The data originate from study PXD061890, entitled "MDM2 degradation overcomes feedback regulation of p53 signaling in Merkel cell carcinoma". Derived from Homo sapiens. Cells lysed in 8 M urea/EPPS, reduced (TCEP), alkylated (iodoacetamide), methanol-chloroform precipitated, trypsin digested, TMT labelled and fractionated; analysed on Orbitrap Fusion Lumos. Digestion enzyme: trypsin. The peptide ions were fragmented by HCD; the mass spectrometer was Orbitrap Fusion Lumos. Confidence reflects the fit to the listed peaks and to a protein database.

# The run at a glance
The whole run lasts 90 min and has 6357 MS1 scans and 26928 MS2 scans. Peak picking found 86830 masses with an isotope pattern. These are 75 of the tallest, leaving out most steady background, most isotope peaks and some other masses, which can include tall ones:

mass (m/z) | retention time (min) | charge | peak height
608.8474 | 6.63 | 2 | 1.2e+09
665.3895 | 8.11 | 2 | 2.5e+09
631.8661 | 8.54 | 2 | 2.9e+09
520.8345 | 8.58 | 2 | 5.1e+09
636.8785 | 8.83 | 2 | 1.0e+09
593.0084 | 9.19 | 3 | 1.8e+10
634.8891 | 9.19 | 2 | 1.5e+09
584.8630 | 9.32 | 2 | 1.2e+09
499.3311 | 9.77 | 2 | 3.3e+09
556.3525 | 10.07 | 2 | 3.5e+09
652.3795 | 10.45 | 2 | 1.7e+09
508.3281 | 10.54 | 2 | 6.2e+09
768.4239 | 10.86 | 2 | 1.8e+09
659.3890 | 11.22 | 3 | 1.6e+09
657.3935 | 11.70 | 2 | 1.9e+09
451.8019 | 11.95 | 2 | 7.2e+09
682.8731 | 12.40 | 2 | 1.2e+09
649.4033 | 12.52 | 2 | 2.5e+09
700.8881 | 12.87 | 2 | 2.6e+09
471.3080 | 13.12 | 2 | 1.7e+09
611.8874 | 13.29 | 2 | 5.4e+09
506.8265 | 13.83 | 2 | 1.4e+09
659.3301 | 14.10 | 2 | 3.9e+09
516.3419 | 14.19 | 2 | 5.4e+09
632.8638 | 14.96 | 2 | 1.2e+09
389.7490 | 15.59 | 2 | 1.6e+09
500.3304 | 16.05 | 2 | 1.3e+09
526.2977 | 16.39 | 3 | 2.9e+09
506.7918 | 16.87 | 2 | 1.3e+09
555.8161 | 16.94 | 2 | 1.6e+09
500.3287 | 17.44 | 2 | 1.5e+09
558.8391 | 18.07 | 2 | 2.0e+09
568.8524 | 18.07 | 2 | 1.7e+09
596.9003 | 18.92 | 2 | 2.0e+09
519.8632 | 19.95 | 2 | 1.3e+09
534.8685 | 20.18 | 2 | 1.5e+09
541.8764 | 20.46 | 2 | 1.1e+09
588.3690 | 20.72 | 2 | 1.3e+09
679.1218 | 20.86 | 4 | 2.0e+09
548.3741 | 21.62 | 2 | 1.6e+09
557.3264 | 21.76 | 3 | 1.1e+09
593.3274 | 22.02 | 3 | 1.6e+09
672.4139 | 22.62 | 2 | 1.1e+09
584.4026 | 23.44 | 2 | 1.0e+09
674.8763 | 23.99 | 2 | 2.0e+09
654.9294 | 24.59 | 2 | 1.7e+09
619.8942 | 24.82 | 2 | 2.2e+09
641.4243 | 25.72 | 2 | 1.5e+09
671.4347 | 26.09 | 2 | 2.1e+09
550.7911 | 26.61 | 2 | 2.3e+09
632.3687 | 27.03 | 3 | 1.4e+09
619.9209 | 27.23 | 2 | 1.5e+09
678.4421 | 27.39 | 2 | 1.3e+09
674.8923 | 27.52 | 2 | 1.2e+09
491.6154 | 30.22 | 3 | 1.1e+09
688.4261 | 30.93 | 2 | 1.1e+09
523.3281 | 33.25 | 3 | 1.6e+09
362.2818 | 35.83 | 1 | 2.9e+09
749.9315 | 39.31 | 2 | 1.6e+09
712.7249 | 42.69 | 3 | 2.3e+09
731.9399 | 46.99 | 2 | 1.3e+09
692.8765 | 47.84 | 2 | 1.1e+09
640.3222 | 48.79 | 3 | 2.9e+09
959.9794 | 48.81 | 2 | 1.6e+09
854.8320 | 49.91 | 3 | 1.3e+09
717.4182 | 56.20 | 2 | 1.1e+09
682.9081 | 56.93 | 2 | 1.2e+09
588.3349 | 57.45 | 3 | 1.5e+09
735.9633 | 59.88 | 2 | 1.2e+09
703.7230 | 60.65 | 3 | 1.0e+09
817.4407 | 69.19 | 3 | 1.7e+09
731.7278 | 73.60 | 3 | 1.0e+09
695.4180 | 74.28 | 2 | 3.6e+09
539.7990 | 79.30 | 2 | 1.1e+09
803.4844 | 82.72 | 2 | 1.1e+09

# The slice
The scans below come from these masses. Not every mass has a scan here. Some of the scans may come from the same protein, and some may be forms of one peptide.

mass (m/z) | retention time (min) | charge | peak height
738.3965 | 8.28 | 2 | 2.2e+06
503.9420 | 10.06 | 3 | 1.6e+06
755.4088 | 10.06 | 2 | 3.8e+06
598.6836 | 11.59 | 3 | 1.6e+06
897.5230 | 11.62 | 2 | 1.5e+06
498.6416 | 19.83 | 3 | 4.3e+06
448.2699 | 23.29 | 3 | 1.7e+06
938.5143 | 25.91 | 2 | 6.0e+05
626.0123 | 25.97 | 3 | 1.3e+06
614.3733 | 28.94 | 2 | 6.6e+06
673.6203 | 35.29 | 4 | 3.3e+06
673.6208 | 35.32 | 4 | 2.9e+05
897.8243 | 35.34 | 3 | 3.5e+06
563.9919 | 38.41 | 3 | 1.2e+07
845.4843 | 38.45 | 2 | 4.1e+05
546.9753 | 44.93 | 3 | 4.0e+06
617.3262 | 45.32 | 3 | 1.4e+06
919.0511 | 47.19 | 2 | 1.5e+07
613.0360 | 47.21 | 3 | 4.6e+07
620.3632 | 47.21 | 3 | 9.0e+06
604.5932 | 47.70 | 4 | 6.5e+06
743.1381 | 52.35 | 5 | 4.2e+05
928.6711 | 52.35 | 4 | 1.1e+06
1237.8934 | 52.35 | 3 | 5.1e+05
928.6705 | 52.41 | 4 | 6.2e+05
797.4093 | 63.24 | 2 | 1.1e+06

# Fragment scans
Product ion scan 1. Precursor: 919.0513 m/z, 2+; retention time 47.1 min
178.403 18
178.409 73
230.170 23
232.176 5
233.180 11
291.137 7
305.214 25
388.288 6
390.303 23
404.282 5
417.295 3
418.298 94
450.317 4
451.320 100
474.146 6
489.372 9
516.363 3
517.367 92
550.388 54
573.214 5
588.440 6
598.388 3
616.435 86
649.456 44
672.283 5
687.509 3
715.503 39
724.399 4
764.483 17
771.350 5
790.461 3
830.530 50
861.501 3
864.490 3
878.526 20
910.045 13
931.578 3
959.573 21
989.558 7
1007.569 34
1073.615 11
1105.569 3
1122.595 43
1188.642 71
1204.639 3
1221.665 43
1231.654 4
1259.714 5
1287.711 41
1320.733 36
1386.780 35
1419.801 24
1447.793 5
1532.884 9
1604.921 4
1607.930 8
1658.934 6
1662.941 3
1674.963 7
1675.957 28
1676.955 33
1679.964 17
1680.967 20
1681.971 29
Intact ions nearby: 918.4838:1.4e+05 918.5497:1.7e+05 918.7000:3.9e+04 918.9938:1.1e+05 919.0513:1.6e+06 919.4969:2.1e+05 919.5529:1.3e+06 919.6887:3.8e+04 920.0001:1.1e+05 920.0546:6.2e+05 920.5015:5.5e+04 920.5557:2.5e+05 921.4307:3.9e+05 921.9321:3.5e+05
Candidate: (+304.21)-LVVVDENDVVK(+304.21) (0.99)
Source protein: 5'-AMP-activated protein kinase subunit gamma-1 (PRKAG1, P54619)
Annotation: 305.21 is tag ion, 390.30 is a1, 418.30 is b1, 451.32 is y1, 474.15 is DEND internal, 489.37 is a2, 517.37 is b2, 550.39 is y2, 588.44 is a3, 616.44 is b3, 649.46 is y3, 687.51 is a4, 715.50 is b4, 764.48 is y4, 830.53 is b5, 861.50 is y5-17, 878.53 is y5, 910.05 is p-18(2+), 931.58 is a6, 959.57 is b6, 989.56 is y6-18, 1007.57 is y6, 1073.62 is b7, 1105.57 is y7-17, 1122.60 is y7, 1188.64 is b8, 1204.64 is y8-17, 1221.67 is y8, 1259.71 is a9, 1287.71 is b9, 1320.73 is y9, 1386.78 is b10, 1419.80 is y10

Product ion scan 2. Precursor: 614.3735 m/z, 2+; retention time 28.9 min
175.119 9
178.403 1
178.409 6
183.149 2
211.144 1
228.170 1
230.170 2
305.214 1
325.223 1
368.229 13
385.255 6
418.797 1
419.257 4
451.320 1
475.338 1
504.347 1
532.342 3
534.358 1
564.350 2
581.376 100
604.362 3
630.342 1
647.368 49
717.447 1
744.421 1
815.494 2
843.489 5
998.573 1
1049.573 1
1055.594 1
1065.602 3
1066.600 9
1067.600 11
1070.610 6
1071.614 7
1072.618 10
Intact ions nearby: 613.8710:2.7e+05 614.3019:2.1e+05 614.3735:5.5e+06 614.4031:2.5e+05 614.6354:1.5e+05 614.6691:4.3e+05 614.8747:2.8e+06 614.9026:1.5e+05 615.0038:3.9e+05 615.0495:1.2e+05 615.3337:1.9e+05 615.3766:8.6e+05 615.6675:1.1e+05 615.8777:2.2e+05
Candidate: (+304.21)-NLDPVPLR (0.99)
Source protein: Ubiquitin carboxyl-terminal hydrolase 34 (USP34, Q70CQ2)
Annotation: 175.12 is y1, 183.15 is PL-28 internal, 211.14 is PL internal, 305.21 is tag ion, 368.23 is y3-17, 385.26 is y3, 419.26 is b1, 504.35 is a2, 532.34 is b2, 564.35 is y5-17, 581.38 is y5, 630.34 is b3-17, 647.37 is b3, 744.42 is b4, 815.49 is a5, 843.49 is b5

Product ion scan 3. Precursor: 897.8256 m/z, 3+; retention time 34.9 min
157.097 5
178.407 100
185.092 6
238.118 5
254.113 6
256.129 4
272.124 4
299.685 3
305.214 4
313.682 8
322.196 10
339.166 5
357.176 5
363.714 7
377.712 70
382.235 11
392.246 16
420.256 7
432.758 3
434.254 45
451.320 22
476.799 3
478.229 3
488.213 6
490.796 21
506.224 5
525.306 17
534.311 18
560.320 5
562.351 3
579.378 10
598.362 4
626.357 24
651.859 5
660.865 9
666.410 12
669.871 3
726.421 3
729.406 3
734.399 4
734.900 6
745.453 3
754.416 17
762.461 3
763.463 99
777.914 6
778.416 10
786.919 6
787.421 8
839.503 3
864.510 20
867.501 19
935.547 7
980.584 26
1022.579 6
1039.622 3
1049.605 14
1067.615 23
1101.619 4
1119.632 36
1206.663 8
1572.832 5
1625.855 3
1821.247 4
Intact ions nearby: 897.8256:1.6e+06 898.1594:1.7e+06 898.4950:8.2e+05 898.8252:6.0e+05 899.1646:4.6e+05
Candidate: (+304.21)-SPHQLLSPSSFSPSATPSQK(+304.21) (0.99)
Source protein: DNA polymerase alpha subunit B (POLA2, Q14181)
Annotation: 157.10 is SP-28 internal, 185.09 is SP internal, 238.12 is PSA-18 internal, 254.11 is SPS-18 internal, 256.13 is PSA internal, 272.12 is SPS internal, 305.21 is tag ion, 313.68 is b3(2+), 357.18 is PSAT internal, 377.71 is b4(2+), 382.24 is y4(2+), 392.25 is b1, 432.76 is y5(2+), 434.25 is b5(2+), 451.32 is y1, 490.80 is b6(2+), 506.22 is PSSFS internal, 525.31 is b7-18(2+), 534.31 is b7(2+), 560.32 is y8(2+), 562.35 is y2-17, 579.38 is y2, 598.36 is a3, 626.36 is b3, 660.87 is b10-18(2+), 666.41 is y3, 669.87 is b10(2+), 726.42 is a4, 734.40 is b11-18(2+), 734.90 is b11-18(2+) M+1, 745.45 is y4-18, 754.42 is b4, 763.46 is y4, 777.91 is b12-18(2+), 778.42 is b12-18(2+) M+1, 786.92 is b12(2+), 787.42 is b12(2+) M+1, 839.50 is a5, 864.51 is y5, 867.50 is b5, 935.55 is y6, 980.58 is b6, 1022.58 is y7, 1039.62 is a7, 1049.61 is b7-18, 1067.62 is b7, 1101.62 is y8-18, 1119.63 is y8, 1206.66 is y9, 1572.83 is b12

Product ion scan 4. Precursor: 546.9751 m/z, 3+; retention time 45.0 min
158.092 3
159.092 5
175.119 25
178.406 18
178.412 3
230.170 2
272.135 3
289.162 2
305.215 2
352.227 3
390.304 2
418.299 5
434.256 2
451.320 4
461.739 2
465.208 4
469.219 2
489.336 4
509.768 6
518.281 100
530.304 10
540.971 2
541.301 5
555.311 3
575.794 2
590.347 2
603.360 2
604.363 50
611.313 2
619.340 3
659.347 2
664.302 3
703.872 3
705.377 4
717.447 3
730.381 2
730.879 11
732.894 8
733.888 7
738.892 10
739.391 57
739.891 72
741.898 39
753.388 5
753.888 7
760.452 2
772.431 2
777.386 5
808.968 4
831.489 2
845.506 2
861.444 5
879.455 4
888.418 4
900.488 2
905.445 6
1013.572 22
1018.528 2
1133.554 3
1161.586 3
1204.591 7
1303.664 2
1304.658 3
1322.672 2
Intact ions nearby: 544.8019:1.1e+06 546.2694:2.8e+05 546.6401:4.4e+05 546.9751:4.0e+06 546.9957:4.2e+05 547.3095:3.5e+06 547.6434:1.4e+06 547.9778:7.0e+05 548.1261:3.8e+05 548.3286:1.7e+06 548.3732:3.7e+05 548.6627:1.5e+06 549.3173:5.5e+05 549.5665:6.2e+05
Candidate: (+304.21)-LADIQIEQLNR plus a sodium ion in place of a proton (+21.982 Da), site not determined (0.90)
Source protein: Prefoldin subunit 1 (PFDN1, O60925)
Annotation: 158.09 is y1-17, 175.12 is y1, 272.14 is y2-17, 289.16 is y2, 305.22 is tag ion, 390.30 is a1, 418.30 is b1, 461.74 is y7(2+), 489.34 is b2, 509.77 is y8-17(2+), 518.28 is y8(2+), 530.30 is y4, 540.97 is p-18(3+), 541.30 is p-17(3+), 575.79 is y9(2+), 604.36 is b3, 611.31 is y10(2+), 664.30 is y5-17, 717.45 is b4, 777.39 is y6-17, 845.51 is b5, 905.45 is y7-17, 1018.53 is y8-17, 1133.55 is y9-17, 1204.59 is y10-17

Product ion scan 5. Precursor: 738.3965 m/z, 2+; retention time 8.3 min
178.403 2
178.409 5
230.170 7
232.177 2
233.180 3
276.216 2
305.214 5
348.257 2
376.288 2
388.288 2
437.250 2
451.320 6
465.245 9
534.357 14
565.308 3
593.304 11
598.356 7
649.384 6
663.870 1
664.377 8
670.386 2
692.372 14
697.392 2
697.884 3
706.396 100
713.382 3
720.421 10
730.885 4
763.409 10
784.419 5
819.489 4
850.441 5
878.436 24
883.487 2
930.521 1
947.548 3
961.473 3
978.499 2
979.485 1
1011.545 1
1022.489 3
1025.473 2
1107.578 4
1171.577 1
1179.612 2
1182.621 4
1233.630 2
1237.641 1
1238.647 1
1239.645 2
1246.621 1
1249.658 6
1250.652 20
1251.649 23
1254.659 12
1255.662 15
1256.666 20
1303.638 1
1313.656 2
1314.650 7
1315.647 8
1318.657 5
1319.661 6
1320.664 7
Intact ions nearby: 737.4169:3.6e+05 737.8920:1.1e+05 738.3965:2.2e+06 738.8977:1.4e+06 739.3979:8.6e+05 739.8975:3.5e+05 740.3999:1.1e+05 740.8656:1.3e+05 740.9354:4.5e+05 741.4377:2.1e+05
Candidate: (+304.21)-C(+57.02)QVADM(+15.99)K(+304.21) (0.99)
Source protein: Ubiquitin carboxyl-terminal hydrolase 34 (USP34, Q70CQ2)
Annotation: 305.21 is tag ion, 437.25 is a1, 451.32 is y1, 465.25 is b1, 534.36 is y2-64, 565.31 is a2, 593.30 is b2, 598.36 is y2, 649.38 is y3-64, 664.38 is a3, 692.37 is b3, 706.40 is p-64(2+), 713.38 is y3, 720.42 is y4-64, 763.41 is b4, 784.42 is y4, 819.49 is y5-64, 850.44 is a5, 878.44 is b5, 883.49 is y5, 947.55 is y6-64, 961.47 is b6-64, 1011.55 is y6, 1025.47 is b6

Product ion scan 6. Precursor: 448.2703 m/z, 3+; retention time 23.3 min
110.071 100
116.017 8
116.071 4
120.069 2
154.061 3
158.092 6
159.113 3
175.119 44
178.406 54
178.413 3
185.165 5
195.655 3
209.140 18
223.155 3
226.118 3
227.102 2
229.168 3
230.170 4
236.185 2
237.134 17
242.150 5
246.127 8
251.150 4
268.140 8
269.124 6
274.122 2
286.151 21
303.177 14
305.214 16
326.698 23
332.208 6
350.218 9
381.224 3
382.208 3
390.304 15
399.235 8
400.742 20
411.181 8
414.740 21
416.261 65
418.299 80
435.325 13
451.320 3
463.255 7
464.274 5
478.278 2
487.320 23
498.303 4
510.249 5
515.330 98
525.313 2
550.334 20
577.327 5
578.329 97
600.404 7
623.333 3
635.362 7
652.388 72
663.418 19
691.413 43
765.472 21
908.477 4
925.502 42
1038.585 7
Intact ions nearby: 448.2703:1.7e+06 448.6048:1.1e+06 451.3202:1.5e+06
Candidate: (+304.21)-LC(+57.02)IHVIQR (0.99)
Source protein: Ubiquitin carboxyl-terminal hydrolase 34 (USP34, Q70CQ2)
Annotation: 110.07 is imm H, 158.09 is y1-17, 175.12 is y1, 209.14 is HV-28 internal, 223.16 is IH-28 internal, 237.13 is HV internal, 242.15 is IQ internal, 246.13 is C(+57.02)I-28 internal, 251.15 is IH internal, 274.12 is C(+57.02)I internal, 286.15 is y2-17, 303.18 is y2, 305.21 is tag ion, 326.70 is y5(2+), 350.22 is IHV internal, 390.30 is a1, 399.24 is y3-17, 411.18 is C(+57.02)IH internal, 414.74 is b4(2+), 416.26 is y3, 418.30 is b1, 463.26 is y7(2+), 464.27 is b5(2+), 478.28 is HVIQ internal, 498.30 is y4-17, 510.25 is C(+57.02)IHV internal, 515.33 is y4, 550.33 is a2, 578.33 is b2, 635.36 is y5-17, 652.39 is y5, 663.42 is a3, 691.41 is b3, 765.47 is y6, 908.48 is y7-17, 925.50 is y7

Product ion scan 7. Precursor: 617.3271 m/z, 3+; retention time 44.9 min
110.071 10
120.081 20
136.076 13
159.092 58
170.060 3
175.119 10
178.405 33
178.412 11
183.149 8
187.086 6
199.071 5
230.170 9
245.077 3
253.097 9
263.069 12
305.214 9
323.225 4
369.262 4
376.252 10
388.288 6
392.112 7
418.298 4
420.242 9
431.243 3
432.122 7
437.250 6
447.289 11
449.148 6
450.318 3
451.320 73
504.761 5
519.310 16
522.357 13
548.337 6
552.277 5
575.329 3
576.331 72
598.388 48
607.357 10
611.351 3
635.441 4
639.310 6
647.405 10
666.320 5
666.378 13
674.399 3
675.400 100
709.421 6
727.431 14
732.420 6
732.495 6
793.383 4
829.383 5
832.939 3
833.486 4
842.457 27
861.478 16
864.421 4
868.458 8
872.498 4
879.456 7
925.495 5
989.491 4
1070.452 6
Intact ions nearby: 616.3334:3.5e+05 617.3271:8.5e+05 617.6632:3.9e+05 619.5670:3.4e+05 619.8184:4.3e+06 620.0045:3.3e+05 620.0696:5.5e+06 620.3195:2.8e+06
Candidate: (+304.21)-AAEVWM(+15.99)DEFK(+304.21) (0.99)
Source protein: Polypeptide N-acetylgalactosaminyltransferase 12 (GALNT12, Q8IXK2)
Annotation: 120.08 is imm F, 159.09 is imm W, 245.08 is DE internal, 263.07 is M(+15.99)D internal, 305.21 is tag ion, 376.25 is b1, 392.11 is M(+15.99)DE internal, 447.29 is b2, 449.15 is WM(+15.99)D internal, 451.32 is y1, 548.34 is a3, 576.33 is b3, 598.39 is y2, 647.41 is a4, 675.40 is b4, 709.42 is y3-18, 727.43 is y3, 833.49 is a5, 842.46 is y4, 861.48 is b5, 925.50 is y5-64, 989.49 is y5

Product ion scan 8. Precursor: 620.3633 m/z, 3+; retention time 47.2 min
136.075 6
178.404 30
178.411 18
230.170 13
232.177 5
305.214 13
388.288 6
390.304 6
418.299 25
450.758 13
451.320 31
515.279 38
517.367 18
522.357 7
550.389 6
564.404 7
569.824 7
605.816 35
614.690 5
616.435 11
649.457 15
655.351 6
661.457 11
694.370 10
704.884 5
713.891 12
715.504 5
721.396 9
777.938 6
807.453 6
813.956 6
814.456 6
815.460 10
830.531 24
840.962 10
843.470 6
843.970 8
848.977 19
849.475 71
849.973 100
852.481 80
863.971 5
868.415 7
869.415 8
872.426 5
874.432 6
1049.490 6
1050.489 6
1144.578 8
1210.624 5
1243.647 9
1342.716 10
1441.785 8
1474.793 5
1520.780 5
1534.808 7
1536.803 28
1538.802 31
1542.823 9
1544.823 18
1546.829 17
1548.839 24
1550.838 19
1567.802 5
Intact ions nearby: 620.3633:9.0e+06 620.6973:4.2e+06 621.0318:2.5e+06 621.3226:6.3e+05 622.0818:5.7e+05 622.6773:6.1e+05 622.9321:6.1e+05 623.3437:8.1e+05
Against scan 1, this peptide measures about 21.98 Da heavier. The peaks in common include that scan's b1, b2, b3, b4, b5, y1, y2 and y3. Moved by the same mass: that scan's b8 to 1210.62, y7 to 1144.58, y8 to 1243.65, y9 to 1342.72, y10 to 1441.79.
Candidate: (+304.21)-LVVVDENDVVK(+304.21) plus a sodium ion in place of a proton (+21.982 Da), site not determined (0.90)
Source protein: 5'-AMP-activated protein kinase subunit gamma-1 (PRKAG1, P54619)
Annotation: 305.21 is tag ion, 390.30 is a1, 418.30 is b1, 450.76 is y5(2+), 451.32 is y1, 515.28 is y6(2+), 517.37 is b2, 550.39 is y2, 614.69 is p-17(3+), 616.44 is b3, 649.46 is y3, 715.50 is b4, 721.40 is y10(2+), 830.53 is b5, 1144.58 is y7, 1210.62 is b8, 1243.65 is y8, 1342.72 is y9, 1441.79 is y10

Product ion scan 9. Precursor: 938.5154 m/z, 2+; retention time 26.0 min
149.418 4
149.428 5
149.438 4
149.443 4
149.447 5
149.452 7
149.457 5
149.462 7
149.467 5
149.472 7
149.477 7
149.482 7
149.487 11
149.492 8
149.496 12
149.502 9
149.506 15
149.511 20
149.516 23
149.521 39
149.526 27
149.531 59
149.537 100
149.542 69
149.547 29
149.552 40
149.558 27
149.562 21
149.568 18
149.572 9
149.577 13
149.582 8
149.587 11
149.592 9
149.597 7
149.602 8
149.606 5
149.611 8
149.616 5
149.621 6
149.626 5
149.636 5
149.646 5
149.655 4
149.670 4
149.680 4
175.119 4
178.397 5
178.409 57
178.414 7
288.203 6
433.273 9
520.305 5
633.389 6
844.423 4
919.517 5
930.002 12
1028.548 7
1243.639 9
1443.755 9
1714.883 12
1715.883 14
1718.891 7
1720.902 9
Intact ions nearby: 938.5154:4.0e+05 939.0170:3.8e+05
Candidate: (+304.21)-QSLSQALNQNAELR (0.90)
Source protein: Oxysterol-binding protein-related protein 6 (OSBPL6, Q9BZF3)
Annotation: 175.12 is y1, 288.20 is y2, 433.27 is b1, 520.31 is b2, 633.39 is b3, 844.42 is y7, 919.52 is b6, 930.00 is p-17(2+), 1028.55 is y9, 1243.64 is y11, 1443.76 is y13

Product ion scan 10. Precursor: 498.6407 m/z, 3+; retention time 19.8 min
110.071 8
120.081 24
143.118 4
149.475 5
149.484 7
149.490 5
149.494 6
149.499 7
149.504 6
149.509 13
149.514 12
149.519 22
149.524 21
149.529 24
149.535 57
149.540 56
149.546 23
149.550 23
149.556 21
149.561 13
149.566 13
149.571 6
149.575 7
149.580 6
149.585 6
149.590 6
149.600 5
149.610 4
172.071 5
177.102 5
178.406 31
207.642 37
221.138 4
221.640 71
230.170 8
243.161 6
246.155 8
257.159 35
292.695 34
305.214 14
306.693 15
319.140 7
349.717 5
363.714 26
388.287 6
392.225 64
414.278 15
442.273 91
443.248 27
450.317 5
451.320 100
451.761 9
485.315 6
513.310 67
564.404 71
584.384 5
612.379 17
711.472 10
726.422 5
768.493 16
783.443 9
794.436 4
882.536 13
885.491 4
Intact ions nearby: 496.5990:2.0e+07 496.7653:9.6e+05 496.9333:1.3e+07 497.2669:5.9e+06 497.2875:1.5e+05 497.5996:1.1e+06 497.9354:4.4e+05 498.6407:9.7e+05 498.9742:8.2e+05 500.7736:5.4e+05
Candidate: (+304.21)-HAVNGFLK(+304.21) (0.99)
Source protein: RNA/RNP complex-1-interacting phosphatase (DUSP11, O75319)
Annotation: 110.07 is imm H, 120.08 is imm F, 172.07 is NG internal, 221.64 is b1(2+), 257.16 is b2(2+), 305.21 is tag ion, 306.69 is b3(2+), 319.14 is NGF internal, 363.71 is b4(2+), 392.23 is b5(2+), 414.28 is a1, 442.27 is b1, 451.32 is y1, 485.32 is a2, 513.31 is b2, 564.40 is y2, 584.38 is a3, 612.38 is b3, 711.47 is y3, 726.42 is b4, 768.49 is y4, 783.44 is b5, 882.54 is y5

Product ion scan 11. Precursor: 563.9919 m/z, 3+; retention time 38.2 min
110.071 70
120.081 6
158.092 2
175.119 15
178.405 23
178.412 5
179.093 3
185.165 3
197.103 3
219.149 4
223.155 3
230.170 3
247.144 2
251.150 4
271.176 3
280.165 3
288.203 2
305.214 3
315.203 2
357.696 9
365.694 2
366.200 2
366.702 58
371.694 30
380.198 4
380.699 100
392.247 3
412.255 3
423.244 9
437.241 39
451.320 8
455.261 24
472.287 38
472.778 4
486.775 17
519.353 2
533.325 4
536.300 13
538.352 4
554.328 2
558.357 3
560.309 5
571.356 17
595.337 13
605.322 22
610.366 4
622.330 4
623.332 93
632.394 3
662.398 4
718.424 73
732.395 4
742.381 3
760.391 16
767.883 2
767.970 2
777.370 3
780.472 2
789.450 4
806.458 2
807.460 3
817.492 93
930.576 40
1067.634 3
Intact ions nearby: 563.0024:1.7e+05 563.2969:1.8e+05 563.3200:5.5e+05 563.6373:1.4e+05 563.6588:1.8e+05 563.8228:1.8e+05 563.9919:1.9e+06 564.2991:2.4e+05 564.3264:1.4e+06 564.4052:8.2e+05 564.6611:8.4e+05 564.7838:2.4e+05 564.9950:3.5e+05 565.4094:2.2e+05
Candidate: (+304.21)-SSGSHLVFVPSLR (0.99)
Source protein: DNA polymerase alpha subunit B (POLA2, Q14181)
Annotation: 110.07 is imm H, 120.08 is imm F, 158.09 is y1-17, 175.12 is y1, 219.15 is VF-28 internal, 223.16 is HL-28 internal, 247.14 is VF internal, 251.15 is HL internal, 271.18 is y2-17, 288.20 is y2, 305.21 is tag ion, 371.69 is b5-18(2+), 380.70 is b5(2+), 392.25 is b1, 437.24 is b6(2+), 455.26 is y4-17, 472.29 is y4, 486.78 is b7(2+), 536.30 is b3, 554.33 is y5-17, 560.31 is b8(2+), 571.36 is y5, 595.34 is a4, 605.32 is b4-18, 623.33 is b4, 718.42 is y6, 732.40 is a5, 742.38 is b5-18, 760.39 is b5, 817.49 is y7, 930.58 is y8, 1067.63 is y9

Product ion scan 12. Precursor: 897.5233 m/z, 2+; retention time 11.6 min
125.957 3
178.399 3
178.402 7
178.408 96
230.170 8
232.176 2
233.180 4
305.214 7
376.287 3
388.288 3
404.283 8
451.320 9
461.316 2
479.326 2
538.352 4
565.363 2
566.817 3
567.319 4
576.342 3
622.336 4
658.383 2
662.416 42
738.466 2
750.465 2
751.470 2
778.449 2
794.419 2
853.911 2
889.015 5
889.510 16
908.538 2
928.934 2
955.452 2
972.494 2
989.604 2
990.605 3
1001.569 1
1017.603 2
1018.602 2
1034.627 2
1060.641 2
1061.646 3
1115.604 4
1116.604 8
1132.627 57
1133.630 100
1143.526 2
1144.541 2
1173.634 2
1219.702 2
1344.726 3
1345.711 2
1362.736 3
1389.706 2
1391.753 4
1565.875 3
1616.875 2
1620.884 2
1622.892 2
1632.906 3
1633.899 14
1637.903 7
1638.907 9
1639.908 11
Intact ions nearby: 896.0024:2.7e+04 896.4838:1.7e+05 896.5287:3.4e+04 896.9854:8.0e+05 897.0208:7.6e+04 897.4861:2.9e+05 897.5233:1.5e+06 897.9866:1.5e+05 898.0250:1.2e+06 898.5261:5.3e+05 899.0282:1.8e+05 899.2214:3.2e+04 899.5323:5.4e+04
Candidate: (+304.21)-RDVTQLDPNK(+304.21) (0.99)
Source protein: FAS-associated factor 1 (FAF1, Q9UNN5)
Annotation: 305.21 is tag ion, 451.32 is y1, 461.32 is b1, 565.36 is y2, 566.82 is b7(2+), 567.32 is b7(2+) M+1, 576.34 is b2, 658.38 is b3-17, 662.42 is y3, 889.02 is p-17(2+), 989.60 is a6, 1017.60 is b6, 1018.60 is b6 M+1, 1115.60 is b7-17, 1132.63 is b7

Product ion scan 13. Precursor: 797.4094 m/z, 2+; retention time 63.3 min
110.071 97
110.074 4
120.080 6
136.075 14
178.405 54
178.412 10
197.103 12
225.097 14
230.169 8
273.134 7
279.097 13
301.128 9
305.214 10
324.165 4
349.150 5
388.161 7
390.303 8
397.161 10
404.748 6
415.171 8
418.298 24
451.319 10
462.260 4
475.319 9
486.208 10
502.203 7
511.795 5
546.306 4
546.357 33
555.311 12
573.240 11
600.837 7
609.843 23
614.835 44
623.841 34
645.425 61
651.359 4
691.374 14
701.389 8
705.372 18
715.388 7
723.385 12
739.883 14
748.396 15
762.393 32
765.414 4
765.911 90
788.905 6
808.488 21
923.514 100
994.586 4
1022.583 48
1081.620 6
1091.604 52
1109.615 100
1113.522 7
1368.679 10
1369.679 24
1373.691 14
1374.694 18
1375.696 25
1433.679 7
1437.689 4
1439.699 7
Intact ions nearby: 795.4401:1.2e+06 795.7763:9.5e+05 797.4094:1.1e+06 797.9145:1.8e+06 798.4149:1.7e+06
Candidate: unidentified

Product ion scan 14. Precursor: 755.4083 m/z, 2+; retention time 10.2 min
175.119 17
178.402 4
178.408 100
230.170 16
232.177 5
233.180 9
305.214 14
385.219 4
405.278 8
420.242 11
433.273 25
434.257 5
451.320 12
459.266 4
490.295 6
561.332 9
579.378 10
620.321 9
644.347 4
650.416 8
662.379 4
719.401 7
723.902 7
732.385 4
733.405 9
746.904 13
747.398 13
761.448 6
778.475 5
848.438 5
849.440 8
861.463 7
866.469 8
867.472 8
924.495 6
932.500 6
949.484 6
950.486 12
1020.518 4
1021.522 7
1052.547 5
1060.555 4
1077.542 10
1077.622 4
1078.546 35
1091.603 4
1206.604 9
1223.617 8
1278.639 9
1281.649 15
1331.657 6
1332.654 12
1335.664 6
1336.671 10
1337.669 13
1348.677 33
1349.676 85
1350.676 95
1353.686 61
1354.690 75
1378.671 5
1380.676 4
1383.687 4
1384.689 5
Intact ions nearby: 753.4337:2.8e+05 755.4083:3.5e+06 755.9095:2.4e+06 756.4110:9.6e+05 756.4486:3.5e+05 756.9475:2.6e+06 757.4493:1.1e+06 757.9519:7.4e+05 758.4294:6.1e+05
Candidate: (+304.21)-QGATGFGQGNIR (0.99)
Source protein: 4-hydroxyphenylpyruvate dioxygenase-like protein (HPDL, Q96IR7)
Annotation: 175.12 is y1, 305.21 is tag ion, 385.22 is y3-17, 405.28 is a1, 433.27 is b1, 459.27 is y4, 490.30 is b2, 561.33 is b3, 644.35 is y6, 662.38 is b4, 719.40 is b5, 848.44 is y8, 849.44 is b6-17, 866.47 is b6, 867.47 is b6 M+1, 949.48 is y9, 1020.52 is y10, 1077.54 is y11

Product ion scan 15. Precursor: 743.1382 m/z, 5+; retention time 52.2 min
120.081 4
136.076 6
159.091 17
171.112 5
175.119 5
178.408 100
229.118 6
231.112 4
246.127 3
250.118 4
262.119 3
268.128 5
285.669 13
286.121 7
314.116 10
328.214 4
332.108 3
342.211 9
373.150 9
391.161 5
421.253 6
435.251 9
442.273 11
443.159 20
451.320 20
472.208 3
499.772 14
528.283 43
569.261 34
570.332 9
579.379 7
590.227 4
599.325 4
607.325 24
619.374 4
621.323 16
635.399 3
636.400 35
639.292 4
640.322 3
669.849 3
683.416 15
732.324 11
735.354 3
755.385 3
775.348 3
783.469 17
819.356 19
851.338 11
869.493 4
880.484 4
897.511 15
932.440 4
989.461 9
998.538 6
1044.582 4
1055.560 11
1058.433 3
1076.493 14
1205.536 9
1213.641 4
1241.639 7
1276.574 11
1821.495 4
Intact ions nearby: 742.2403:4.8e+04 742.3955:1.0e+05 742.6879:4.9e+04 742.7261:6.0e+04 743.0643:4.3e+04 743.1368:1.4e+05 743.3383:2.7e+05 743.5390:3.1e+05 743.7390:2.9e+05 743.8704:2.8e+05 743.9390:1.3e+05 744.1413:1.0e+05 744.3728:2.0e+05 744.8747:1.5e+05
Candidate: (+304.21)-HQLWEGWPTSATDDSM(+15.99)C(+57.02)LAESGLSYPC(+57.02)HR (0.99)
Source protein: FAS-associated factor 1 (FAF1, Q9UNN5)
Annotation: 136.08 is imm Y, 159.09 is imm W, 171.11 is GL internal, 175.12 is y1, 285.67 is b2(2+), 332.11 is TDD internal, 342.21 is b3(2+), 373.15 is WEG internal, 435.25 is b4(2+), 442.27 is b1, 472.21 is y3, 499.77 is b5(2+), 528.28 is b6(2+), 569.26 is y4, 570.33 is b2, 621.32 is b7(2+), 669.85 is b8(2+), 683.42 is b3, 732.32 is y5, 775.35 is y13(2+), 819.36 is y6, 869.49 is b4, 932.44 is y7, 989.46 is y8, 998.54 is b5, 1055.56 is b6, 1076.49 is y9, 1205.54 is y10, 1213.64 is a7, 1241.64 is b7, 1276.57 is y11

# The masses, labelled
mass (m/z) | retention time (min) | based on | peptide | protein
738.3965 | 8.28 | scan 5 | (+304.21)-C(+57.02)QVADM(+15.99)K(+304.21) | USP34
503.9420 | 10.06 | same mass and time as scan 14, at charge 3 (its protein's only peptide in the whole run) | (+304.21)-QGATGFGQGNIR | HPDL (rests on one peptide)
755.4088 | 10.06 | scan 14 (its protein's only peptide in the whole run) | (+304.21)-QGATGFGQGNIR | HPDL (rests on one peptide)
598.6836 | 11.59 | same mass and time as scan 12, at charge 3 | (+304.21)-RDVTQLDPNK(+304.21) | FAF1
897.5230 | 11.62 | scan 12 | (+304.21)-RDVTQLDPNK(+304.21) | FAF1
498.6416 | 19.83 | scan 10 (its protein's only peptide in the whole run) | (+304.21)-HAVNGFLK(+304.21) | DUSP11 (rests on one peptide)
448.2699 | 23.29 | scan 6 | (+304.21)-LC(+57.02)IHVIQR | USP34
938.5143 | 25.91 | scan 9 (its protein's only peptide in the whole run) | (+304.21)-QSLSQALNQNAELR | OSBPL6 (rests on one peptide)
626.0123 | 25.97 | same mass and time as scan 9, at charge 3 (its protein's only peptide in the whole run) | (+304.21)-QSLSQALNQNAELR | OSBPL6 (rests on one peptide)
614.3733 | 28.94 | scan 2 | (+304.21)-NLDPVPLR | USP34
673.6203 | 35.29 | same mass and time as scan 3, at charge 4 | (+304.21)-SPHQLLSPSSFSPSATPSQK(+304.21) | POLA2
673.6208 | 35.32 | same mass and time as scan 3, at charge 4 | (+304.21)-SPHQLLSPSSFSPSATPSQK(+304.21) | POLA2
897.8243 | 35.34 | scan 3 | (+304.21)-SPHQLLSPSSFSPSATPSQK(+304.21) | POLA2
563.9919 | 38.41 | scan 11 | (+304.21)-SSGSHLVFVPSLR | POLA2
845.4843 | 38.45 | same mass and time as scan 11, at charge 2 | (+304.21)-SSGSHLVFVPSLR | POLA2
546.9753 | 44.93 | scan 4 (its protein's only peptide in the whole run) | (+304.21)-LADIQIEQLNR with a sodium ion in place of a proton (+21.982 Da); the site is not settled | PFDN1 (rests on one peptide)
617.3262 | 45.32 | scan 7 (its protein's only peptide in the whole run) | (+304.21)-AAEVWM(+15.99)DEFK(+304.21) | GALNT12 (rests on one peptide)
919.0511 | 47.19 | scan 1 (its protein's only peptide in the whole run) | (+304.21)-LVVVDENDVVK(+304.21) | PRKAG1 (rests on one peptide)
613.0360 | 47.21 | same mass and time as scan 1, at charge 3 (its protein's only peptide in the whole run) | (+304.21)-LVVVDENDVVK(+304.21) | PRKAG1 (rests on one peptide)
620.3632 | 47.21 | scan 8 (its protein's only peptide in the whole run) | (+304.21)-LVVVDENDVVK(+304.21) and a sodium ion in place of a proton (+21.982 Da), position not fixed by the fragments | PRKAG1 (rests on one peptide)
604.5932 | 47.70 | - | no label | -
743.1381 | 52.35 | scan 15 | (+304.21)-HQLWEGWPTSATDDSM(+15.99)C(+57.02)LAESGLSYPC(+57.02)HR | FAF1
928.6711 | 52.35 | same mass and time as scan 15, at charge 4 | (+304.21)-HQLWEGWPTSATDDSM(+15.99)C(+57.02)LAESGLSYPC(+57.02)HR | FAF1
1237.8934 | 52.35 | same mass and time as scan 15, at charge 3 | (+304.21)-HQLWEGWPTSATDDSM(+15.99)C(+57.02)LAESGLSYPC(+57.02)HR | FAF1
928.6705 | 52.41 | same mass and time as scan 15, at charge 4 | (+304.21)-HQLWEGWPTSATDDSM(+15.99)C(+57.02)LAESGLSYPC(+57.02)HR | FAF1
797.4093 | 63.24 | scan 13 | no label | -

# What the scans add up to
- Scans 2, 5 and 6: 3 peptides of Ubiquitin carboxyl-terminal hydrolase 34 (USP34, Q70CQ2). These scans cover residues 435-442, 2033-2039 and 2376-2383 of its 3546 residues.
- Scans 3 and 11: 2 peptides of DNA polymerase alpha subunit B (POLA2, Q14181). These scans cover residues 141-160 and 415-427 of its 598 residues.
- Scans 12 and 15: 2 peptides of FAS-associated factor 1 (FAF1, Q9UNN5). These scans cover residues 234-262 and 622-631 of its 650 residues.